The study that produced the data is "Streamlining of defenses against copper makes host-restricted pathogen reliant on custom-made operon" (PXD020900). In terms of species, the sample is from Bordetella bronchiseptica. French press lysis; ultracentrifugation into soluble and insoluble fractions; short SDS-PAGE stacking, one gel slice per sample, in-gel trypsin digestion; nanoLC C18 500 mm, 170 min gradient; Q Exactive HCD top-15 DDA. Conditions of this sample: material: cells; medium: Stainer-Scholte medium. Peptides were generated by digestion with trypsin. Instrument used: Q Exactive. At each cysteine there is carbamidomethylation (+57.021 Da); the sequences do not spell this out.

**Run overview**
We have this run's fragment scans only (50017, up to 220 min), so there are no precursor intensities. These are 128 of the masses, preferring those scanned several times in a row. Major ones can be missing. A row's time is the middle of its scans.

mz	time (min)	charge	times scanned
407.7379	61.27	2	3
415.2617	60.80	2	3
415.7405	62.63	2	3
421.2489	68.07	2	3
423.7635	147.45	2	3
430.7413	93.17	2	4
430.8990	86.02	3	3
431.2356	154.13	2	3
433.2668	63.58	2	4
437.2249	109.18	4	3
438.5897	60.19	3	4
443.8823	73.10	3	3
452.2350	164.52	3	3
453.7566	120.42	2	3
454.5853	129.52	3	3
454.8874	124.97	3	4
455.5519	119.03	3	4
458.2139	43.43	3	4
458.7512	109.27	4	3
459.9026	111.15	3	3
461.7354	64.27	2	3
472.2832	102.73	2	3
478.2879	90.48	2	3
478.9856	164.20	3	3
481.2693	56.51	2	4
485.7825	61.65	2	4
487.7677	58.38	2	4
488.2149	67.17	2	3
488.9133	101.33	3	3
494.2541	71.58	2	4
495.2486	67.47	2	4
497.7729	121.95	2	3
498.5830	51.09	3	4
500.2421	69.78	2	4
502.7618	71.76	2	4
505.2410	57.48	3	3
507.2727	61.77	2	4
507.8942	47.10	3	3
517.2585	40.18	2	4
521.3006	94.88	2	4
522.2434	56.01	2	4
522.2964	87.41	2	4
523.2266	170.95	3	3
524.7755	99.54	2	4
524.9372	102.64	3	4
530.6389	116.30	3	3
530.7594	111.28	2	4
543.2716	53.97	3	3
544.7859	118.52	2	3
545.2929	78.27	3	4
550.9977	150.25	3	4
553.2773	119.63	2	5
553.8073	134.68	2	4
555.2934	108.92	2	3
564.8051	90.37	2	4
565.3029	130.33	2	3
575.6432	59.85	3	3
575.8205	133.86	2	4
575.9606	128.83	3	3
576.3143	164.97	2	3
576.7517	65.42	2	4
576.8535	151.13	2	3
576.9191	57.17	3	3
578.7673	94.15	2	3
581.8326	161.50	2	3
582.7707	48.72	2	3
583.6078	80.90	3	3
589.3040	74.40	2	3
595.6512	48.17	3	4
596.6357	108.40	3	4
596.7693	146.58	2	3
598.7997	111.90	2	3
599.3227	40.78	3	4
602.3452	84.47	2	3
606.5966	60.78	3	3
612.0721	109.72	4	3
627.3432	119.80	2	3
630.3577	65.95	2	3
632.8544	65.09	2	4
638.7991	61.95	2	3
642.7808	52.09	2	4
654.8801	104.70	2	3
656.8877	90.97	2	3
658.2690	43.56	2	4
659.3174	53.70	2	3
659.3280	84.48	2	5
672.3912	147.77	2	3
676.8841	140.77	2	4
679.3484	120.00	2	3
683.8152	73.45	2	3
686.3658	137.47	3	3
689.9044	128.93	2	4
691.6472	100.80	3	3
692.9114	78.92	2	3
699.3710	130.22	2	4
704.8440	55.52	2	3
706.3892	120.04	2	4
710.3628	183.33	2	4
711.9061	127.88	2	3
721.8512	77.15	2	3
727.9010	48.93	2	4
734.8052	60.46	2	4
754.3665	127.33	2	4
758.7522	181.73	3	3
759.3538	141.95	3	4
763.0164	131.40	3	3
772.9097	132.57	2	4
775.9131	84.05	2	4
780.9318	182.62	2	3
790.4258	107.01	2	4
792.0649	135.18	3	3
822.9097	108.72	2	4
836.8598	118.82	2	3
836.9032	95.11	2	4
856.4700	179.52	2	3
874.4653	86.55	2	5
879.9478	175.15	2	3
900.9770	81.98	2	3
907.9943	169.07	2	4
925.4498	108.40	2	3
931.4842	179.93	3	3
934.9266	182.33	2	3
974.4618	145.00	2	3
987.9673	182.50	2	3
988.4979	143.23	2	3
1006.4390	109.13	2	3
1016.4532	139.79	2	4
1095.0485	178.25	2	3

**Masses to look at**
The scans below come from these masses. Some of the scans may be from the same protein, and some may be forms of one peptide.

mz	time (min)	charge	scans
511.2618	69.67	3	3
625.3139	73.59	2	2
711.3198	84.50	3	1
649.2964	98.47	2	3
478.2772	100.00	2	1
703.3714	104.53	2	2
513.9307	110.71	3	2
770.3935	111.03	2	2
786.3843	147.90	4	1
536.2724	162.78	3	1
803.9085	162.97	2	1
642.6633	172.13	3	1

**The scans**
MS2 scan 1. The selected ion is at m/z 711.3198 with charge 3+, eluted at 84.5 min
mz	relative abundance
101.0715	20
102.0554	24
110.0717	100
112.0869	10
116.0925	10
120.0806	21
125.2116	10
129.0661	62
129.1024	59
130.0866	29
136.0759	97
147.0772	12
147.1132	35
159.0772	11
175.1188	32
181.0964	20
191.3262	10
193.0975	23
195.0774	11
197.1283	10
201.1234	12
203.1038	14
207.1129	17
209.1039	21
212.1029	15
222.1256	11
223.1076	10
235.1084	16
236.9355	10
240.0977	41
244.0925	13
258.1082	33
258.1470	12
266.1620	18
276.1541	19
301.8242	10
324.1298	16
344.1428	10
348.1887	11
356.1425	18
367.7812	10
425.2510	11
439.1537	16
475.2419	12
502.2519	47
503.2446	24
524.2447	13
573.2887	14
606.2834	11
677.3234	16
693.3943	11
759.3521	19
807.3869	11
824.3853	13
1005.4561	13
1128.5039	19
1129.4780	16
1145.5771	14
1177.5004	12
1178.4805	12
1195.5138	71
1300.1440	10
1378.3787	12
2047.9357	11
Best match: EQLDDAHKPCNFAMHYR
Chance of being right: 90%
Fragment matches: {"y1": 175.1188, "y3": 475.2419, "y4": 606.2834, "y5": 677.3234, "y6": 824.3853, "y9": 1195.5138, "b2": 258.1082, "y9-NH3": 1178.4805, "b2-H2O": 240.0977, "b10-NH3": 1177.5004, "a1": 102.0554, "int. DAH": 324.1298, "int. LDD": 344.1428, "int. DDAH": 439.1537, "immonium Q": 101.0715, "immonium H": 110.0717, "immonium R-NH3": 112.0869, "immonium F": 120.0806, "immonium Y": 136.0759}

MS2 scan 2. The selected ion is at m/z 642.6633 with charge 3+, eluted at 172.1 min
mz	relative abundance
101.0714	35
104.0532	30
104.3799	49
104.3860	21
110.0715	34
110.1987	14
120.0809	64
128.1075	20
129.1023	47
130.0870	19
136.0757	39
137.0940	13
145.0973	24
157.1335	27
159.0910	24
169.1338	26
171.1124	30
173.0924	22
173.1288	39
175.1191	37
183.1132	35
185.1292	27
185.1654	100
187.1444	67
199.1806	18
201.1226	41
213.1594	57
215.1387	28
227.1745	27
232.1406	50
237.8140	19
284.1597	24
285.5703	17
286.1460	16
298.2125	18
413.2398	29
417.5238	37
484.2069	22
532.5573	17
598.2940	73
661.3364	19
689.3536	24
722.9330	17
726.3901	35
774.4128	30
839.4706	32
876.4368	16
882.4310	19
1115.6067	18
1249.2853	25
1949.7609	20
Best match: none found

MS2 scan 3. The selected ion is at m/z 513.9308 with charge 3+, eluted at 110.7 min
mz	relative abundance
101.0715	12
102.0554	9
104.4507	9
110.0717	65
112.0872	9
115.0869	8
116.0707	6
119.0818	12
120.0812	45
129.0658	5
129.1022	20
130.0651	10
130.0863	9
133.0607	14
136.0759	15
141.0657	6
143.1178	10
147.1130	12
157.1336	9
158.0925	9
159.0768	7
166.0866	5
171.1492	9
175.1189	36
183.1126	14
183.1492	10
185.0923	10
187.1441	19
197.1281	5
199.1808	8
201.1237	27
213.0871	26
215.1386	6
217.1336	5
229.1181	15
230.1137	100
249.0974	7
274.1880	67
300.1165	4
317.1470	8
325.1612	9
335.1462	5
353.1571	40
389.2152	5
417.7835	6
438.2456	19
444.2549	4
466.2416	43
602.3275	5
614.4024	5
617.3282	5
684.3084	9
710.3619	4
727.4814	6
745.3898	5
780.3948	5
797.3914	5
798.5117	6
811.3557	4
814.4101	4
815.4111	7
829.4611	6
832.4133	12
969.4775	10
Best match: LDLTQHSQLDDVR
Chance of being right: 99%
Fragment matches: {"y1": 175.1189, "y2": 274.1880, "y3": 389.2152, "y5": 617.3282, "y6": 745.3898, "y7": 832.4133, "y8": 969.4775, "b2": 229.1181, "y1-NH3": 158.0925, "y7-H2O": 814.4101, "a2": 201.1237, "int. QHS-H2O": 335.1462, "int. QHS": 353.1571, "int. HSQL": 466.2416, "immonium Q": 101.0715, "immonium H": 110.0717, "immonium R-NH3": 112.0872}

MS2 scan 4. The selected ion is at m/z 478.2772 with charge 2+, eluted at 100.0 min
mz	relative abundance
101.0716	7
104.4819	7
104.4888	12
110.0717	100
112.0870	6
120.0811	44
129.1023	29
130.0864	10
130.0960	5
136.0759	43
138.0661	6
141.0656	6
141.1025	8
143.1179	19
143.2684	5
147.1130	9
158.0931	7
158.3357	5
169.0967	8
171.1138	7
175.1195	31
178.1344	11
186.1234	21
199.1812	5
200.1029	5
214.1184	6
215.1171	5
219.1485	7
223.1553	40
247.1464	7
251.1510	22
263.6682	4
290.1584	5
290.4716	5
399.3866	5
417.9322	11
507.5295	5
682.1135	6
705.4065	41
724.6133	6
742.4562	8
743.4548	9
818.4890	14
Best match: HLGFVGIGR
Chance of being right: 65%
Fragment matches: {"y1": 175.1195, "y7": 705.4065, "y8": 818.4890, "b2": 251.1510, "y1-NH3": 158.0931, "y2-NH3": 215.1171, "b3-H2O": 290.1584, "a2": 223.1553, "int. LG-CO": 143.1179, "int. LG": 171.1138, "int. FV-CO": 219.1485, "int. FV": 247.1464, "immonium H": 110.0717, "immonium R-NH3": 112.0870, "immonium F": 120.0811}

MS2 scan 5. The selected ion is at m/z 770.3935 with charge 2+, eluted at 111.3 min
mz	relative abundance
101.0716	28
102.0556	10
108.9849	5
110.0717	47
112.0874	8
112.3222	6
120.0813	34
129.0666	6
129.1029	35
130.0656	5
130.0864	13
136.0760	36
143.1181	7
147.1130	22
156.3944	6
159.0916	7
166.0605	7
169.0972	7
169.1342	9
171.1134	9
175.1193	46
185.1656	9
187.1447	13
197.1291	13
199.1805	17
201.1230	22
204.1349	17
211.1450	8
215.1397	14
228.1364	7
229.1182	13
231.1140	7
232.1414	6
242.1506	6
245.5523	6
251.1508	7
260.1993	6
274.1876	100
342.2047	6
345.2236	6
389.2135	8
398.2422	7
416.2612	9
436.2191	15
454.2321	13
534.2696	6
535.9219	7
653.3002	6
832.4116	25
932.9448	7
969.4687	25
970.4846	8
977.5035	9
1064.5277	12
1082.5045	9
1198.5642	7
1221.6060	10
Same neutral mass as scan 3, at another charge. Shared peaks include that scan's b2, y1, y2, y3, y7 and y8.
Best match: LDLTQHSQLDDVR
Chance of being right: 99%
Fragment matches: {"y1": 175.1193, "y2": 274.1876, "y3": 389.2135, "y7": 832.4116, "y8": 969.4687, "y10": 1198.5642, "b2": 229.1182, "b3": 342.2047, "a2": 201.1230, "immonium Q": 101.0716, "immonium H": 110.0717, "immonium R-NH3": 112.0874}

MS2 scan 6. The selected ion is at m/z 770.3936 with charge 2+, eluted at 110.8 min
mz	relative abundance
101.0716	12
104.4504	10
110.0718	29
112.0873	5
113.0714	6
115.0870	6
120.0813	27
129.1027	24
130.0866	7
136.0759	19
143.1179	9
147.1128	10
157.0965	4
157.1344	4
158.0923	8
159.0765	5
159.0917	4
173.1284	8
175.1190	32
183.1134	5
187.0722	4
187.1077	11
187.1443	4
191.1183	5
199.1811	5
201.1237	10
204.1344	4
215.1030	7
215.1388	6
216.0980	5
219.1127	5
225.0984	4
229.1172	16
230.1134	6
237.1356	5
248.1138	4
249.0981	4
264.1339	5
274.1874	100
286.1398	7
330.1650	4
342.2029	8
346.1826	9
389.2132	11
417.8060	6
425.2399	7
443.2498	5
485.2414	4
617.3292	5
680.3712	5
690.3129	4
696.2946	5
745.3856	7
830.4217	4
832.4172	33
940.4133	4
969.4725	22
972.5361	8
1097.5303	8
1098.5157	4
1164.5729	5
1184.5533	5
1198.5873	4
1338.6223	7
The same precursor as scan 5. Recurring here: scan 5's b2, b3, y1, y2, y3, y7, y8 and y10.
Best match: LDLTQHSQLDDVR
Chance of being right: 99%
Fragment matches: {"y1": 175.1190, "y2": 274.1874, "y3": 389.2132, "y5": 617.3292, "y6": 745.3856, "y7": 832.4172, "y8": 969.4725, "y8++": 485.2414, "y9": 1097.5303, "y10": 1198.5873, "b2": 229.1172, "b3": 342.2029, "b4": 443.2498, "y1-NH3": 158.0923, "b4-H2O": 425.2399, "a2": 201.1237, "int. DV-CO": 187.1077, "int. LT-CO": 187.1443, "int. DV": 215.1030, "int. LT": 215.1388, "int. SQ": 216.0980, "int. HS": 225.0984, "int. TQ": 230.1134, "int. DLT": 330.1650, "immonium Q": 101.0716, "immonium H": 110.0718, "immonium R-NH3": 112.0873}

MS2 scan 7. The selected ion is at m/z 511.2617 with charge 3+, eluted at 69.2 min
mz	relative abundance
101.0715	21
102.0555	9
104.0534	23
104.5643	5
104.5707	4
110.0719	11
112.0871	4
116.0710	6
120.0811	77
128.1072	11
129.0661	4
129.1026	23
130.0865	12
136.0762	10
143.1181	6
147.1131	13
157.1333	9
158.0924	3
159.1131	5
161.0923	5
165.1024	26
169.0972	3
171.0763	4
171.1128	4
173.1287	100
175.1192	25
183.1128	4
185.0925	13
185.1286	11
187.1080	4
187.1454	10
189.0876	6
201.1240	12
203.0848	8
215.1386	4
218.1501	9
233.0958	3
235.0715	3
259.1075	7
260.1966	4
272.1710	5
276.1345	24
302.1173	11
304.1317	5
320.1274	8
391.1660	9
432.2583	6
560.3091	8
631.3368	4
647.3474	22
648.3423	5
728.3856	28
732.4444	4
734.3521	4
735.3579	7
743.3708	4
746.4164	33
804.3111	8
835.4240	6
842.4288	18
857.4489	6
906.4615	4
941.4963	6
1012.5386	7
Best match: no reliable match

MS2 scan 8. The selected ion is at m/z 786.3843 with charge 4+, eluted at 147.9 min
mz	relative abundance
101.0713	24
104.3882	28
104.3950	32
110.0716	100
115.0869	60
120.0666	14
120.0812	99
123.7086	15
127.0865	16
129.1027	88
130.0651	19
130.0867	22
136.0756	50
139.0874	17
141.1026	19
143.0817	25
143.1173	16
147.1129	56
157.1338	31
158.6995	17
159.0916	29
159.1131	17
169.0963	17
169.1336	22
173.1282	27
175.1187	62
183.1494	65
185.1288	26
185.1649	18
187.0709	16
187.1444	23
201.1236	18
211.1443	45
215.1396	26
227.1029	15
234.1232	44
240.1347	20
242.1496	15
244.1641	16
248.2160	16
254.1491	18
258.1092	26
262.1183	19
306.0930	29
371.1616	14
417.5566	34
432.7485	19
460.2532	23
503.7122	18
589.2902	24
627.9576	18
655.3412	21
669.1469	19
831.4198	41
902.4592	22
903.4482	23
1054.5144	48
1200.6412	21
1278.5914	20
Best match: unidentified

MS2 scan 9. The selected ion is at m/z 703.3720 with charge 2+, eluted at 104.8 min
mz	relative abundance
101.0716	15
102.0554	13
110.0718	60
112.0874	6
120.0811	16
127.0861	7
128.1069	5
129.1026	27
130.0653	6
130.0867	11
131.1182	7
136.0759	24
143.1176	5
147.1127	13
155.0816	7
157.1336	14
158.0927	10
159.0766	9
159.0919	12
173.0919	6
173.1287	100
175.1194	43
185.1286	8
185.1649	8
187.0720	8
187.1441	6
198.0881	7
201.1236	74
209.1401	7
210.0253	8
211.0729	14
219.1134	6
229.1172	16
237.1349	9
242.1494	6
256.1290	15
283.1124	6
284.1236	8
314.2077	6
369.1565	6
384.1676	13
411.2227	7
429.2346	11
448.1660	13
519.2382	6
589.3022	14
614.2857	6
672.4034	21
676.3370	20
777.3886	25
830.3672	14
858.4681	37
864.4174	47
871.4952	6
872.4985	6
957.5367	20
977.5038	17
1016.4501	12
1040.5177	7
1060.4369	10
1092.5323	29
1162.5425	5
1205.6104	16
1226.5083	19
Best match: TVIDLSTSGSQAAR
Chance of being right: 90%
Fragment matches: {"y1": 175.1194, "y6": 589.3022, "y7": 676.3370, "y8": 777.3886, "y9": 864.4174, "y10": 977.5038, "y11": 1092.5323, "y12": 1205.6104, "b2": 201.1236, "b3": 314.2077, "b4": 429.2346, "y1-NH3": 158.0927, "b4-H2O": 411.2227, "a2": 173.1287, "int. ID": 229.1172, "immonium Q": 101.0716, "immonium R-NH3": 112.0874}

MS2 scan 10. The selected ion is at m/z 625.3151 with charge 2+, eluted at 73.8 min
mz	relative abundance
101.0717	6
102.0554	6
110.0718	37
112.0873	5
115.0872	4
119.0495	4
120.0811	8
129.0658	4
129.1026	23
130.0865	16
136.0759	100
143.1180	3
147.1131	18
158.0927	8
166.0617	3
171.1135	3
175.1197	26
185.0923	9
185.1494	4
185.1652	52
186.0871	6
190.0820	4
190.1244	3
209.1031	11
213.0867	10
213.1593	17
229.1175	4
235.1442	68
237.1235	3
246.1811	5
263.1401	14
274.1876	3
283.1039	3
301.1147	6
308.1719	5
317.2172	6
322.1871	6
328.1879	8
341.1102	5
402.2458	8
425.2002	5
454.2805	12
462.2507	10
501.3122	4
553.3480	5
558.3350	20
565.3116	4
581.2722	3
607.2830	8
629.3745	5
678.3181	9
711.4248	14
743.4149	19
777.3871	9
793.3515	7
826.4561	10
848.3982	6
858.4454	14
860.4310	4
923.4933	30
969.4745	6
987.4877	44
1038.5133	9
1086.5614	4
Best match: YVEDNAGVQVR
Chance of being right: 99%
Fragment matches: {"y1": 175.1197, "y2": 274.1876, "y3": 402.2458, "y4": 501.3122, "y5": 558.3350, "y6": 629.3745, "y7": 743.4149, "y8": 858.4454, "y9": 987.4877, "y10": 1086.5614, "b2": 263.1401, "y1-NH3": 158.0927, "y9-H2O": 969.4745, "a2": 235.1442, "int. AG": 129.0658, "int. NA": 186.0871, "int. VE": 229.1175, "int. DNA": 301.1147, "immonium Q": 101.0717, "immonium E": 102.0554, "immonium R-NH3": 112.0873, "immonium Y": 136.0759}
Likely also present: LVDPDGTVHAVK [z=2] - y1 147.1131, b2 213.1593, y2 246.1811, y3 317.2172, b3 328.1879, y4 454.2805, y5 553.3480, y9 923.4933

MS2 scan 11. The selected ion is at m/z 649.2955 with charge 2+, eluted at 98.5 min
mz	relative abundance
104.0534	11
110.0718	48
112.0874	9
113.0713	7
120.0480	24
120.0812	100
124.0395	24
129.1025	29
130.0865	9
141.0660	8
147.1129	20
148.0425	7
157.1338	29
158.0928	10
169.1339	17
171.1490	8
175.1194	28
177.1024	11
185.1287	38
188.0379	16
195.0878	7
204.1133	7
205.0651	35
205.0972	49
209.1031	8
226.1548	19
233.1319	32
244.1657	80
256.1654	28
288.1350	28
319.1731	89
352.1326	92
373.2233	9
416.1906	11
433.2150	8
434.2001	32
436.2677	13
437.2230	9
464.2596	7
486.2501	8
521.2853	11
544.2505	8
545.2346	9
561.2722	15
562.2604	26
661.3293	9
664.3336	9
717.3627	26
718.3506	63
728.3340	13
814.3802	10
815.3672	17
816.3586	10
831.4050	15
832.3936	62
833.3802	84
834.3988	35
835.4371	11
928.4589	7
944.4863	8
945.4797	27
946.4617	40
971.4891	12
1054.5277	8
Best match: QVEAYASDAESK
Chance of being right: 25%
Fragment matches: {"y1": 147.1129, "y1-H2O": 129.1025, "y1-NH3": 130.0865}
Likely also present: ALAAHGISFGEPK [z=2] - b2 185.1287, y2 244.1657, b3 256.1654, b5 464.2596, b6 521.2853, y6 664.3336, y9 971.4891, b11 1054.5277

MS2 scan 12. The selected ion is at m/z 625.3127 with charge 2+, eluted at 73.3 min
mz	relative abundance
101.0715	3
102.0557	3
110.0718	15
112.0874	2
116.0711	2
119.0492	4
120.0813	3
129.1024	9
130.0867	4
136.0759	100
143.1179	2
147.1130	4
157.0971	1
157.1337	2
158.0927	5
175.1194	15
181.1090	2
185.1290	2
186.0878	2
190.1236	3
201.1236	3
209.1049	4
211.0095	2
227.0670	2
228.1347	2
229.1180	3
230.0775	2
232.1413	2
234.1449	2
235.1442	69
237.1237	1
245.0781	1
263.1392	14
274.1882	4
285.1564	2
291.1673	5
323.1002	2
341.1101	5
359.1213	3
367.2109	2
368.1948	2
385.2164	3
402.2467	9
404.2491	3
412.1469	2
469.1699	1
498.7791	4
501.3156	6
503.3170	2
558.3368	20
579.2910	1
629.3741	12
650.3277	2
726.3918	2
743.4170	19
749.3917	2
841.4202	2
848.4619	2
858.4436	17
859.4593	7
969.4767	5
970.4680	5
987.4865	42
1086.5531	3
The same precursor as scan 10. Recurring here: scan 10's y3, y4, y5, y6, y7, y8, y9 and y10.
Best match: YVEDNAGVQVR
Chance of being right: 99%
Fragment matches: {"y1": 175.1194, "y2": 274.1882, "y3": 402.2467, "y4": 501.3156, "y5": 558.3368, "y6": 629.3741, "y7": 743.4170, "y8": 858.4436, "y9": 987.4865, "y10": 1086.5531, "b2": 263.1392, "y1-NH3": 158.0927, "y3-NH3": 385.2164, "y7-NH3": 726.3918, "y8-NH3": 841.4202, "y9-H2O": 969.4767, "y9-NH3": 970.4680, "a2": 235.1442, "int. GV-CO": 129.1024, "int. GV": 157.0971, "int. NA": 186.0878, "int. VE-CO": 201.1236, "int. ED-H2O": 227.0670, "int. VQ": 228.1347, "int. VE": 229.1180, "int. DN": 230.0775, "int. ED": 245.0781, "int. GVQ": 285.1564, "int. EDN-H2O": 341.1101, "int. EDN": 359.1213, "immonium Q": 101.0715, "immonium E": 102.0557, "immonium R-NH3": 112.0874, "immonium Y": 136.0759}

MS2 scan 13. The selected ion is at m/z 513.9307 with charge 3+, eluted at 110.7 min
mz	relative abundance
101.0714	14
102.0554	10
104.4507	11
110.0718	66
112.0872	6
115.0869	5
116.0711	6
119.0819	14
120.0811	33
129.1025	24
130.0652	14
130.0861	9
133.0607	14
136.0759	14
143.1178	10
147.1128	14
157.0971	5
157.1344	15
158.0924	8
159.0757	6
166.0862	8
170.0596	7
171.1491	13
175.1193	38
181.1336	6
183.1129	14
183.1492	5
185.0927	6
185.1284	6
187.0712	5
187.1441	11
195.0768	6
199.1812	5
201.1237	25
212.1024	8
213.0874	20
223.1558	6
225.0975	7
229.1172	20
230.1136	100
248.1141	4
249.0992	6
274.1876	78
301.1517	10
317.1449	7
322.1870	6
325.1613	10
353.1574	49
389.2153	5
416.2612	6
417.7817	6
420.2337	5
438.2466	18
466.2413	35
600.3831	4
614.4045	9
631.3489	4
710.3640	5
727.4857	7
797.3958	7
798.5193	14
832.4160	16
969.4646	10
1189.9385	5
Same precursor as scan 3 and at about the same time. The peaks in common include that scan's b2, y1, y2, y3, y7 and y8.
Best match: LDLTQHSQLDDVR
Chance of being right: 99%
Fragment matches: {"y1": 175.1193, "y2": 274.1876, "y3": 389.2153, "y7": 832.4160, "y8": 969.4646, "b2": 229.1172, "y1-NH3": 158.0924, "a2": 201.1237, "int. QHS": 353.1574, "int. HSQL": 466.2413, "immonium Q": 101.0714, "immonium H": 110.0718, "immonium R-NH3": 112.0872}

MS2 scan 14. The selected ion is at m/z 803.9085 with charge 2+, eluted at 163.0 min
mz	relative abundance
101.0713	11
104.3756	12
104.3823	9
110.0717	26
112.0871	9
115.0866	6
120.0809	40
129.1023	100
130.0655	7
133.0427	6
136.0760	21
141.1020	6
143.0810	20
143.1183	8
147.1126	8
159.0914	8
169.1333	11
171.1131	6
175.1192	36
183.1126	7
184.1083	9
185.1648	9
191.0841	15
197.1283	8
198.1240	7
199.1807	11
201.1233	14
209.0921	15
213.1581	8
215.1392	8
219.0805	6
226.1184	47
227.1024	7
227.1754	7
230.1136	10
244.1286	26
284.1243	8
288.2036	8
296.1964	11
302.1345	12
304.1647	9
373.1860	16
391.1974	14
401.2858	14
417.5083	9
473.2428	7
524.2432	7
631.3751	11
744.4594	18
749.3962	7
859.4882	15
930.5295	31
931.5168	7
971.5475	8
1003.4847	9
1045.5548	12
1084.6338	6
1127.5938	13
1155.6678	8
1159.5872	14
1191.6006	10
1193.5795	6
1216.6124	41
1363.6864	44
Best match: DKFGNDADLTEIIR
Chance of being right: 99%
Fragment matches: {"y1": 175.1192, "y2": 288.2036, "y3": 401.2858, "y5": 631.3751, "y6": 744.4594, "y7": 859.4882, "y8": 930.5295, "y9": 1045.5548, "y10": 1159.5872, "y11": 1216.6124, "y12": 1363.6864, "b2": 244.1286, "b3": 391.1974, "b2-H2O": 226.1184, "b2-NH3": 227.1024, "b3-H2O": 373.1860, "int. LT-H2O": 197.1283, "int. II-CO": 199.1807, "int. LT": 215.1392, "int. II": 227.1754, "immonium R-NH3": 112.0871, "immonium F": 120.0809}

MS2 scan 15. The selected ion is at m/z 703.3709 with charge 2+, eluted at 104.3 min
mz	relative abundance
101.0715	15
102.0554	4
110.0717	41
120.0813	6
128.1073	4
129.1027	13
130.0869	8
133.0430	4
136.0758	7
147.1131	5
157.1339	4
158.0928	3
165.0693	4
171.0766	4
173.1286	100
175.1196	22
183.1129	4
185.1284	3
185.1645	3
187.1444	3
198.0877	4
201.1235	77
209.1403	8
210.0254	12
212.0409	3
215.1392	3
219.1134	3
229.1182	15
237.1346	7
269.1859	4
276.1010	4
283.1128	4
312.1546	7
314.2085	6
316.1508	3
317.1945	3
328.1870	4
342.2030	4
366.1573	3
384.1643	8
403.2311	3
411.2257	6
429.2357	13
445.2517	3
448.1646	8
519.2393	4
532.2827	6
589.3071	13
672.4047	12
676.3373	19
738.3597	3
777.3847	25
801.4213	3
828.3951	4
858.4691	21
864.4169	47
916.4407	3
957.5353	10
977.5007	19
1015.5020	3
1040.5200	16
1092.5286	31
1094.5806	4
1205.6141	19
Same precursor as scan 9. Recurring here: that scan's y1, y6, y7, y8, y9, y10, y11 and y12.
Best match: TVIDLSTSGSQAAR
Chance of being right: 99%
Fragment matches: {"y1": 175.1196, "y3": 317.1945, "y4": 445.2517, "y5": 532.2827, "y6": 589.3071, "y7": 676.3373, "y8": 777.3847, "y9": 864.4169, "y10": 977.5007, "y11": 1092.5286, "y12": 1205.6141, "b2": 201.1235, "b3": 314.2085, "b4": 429.2357, "y1-NH3": 158.0928, "b2-H2O": 183.1129, "b4-H2O": 411.2257, "a2": 173.1286, "int. ID": 229.1182, "int. DLS": 316.1508, "int. VID": 328.1870, "int. IDL": 342.2030, "immonium Q": 101.0715}

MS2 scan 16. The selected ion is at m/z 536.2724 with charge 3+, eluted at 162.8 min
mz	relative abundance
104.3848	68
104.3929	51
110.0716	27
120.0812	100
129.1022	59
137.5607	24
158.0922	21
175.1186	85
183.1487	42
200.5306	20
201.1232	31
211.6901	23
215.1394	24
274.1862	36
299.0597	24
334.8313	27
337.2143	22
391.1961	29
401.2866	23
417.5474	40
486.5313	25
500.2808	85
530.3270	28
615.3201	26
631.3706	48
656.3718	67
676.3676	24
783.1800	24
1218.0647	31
The same neutral mass as scan 14, in a different charge state and at about the same time. Recurring here: scan 14's b3, y1, y3 and y5.
Best match: DKFGNDADLTEIIR
Chance of being right: 90%
Fragment matches: {"y1": 175.1186, "y3": 401.2866, "y4": 530.3270, "y5": 631.3706, "b3": 391.1961, "y1-NH3": 158.0922, "immonium F": 120.0812}

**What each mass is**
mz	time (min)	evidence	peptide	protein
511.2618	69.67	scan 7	unknown	-
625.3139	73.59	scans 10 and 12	YVEDNAGVQVR	2-hydroxy-3-oxopropionate reductase (A0A0H3LQ73)
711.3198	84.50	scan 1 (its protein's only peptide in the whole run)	EQLDDAHKPCNFAMHYR	moaB (rests on one peptide)
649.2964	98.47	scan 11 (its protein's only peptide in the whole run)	QVEAYASDAESK (only a guess)	Phage repressor (A0A0H3LR73), if the peptide is right (rests on one peptide)
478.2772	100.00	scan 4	HLGFVGIGR (uncertain)	2-hydroxy-3-oxopropionate reductase (A0A0H3LQ73), if the peptide is right
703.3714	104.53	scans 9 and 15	TVIDLSTSGSQAAR	2-hydroxy-3-oxopropionate reductase (A0A0H3LQ73)
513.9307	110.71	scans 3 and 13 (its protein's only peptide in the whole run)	LDLTQHSQLDDVR	surE (rests on one peptide)
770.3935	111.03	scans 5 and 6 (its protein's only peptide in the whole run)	LDLTQHSQLDDVR	surE (rests on one peptide)
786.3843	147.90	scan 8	unknown	-
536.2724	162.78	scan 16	DKFGNDADLTEIIR	2-hydroxy-3-oxopropionate reductase (A0A0H3LQ73)
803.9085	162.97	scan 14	DKFGNDADLTEIIR	2-hydroxy-3-oxopropionate reductase (A0A0H3LQ73)
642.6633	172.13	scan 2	unknown	-

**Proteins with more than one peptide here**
- Scans 9, 10, 12, 14, 15 and 16: 3 peptides of 2-hydroxy-3-oxopropionate reductase (BB4074, A0A0H3LQ73). These scans cover residues 92-105 and 273-297 of its 304 residues. Scan 4 may belong here too.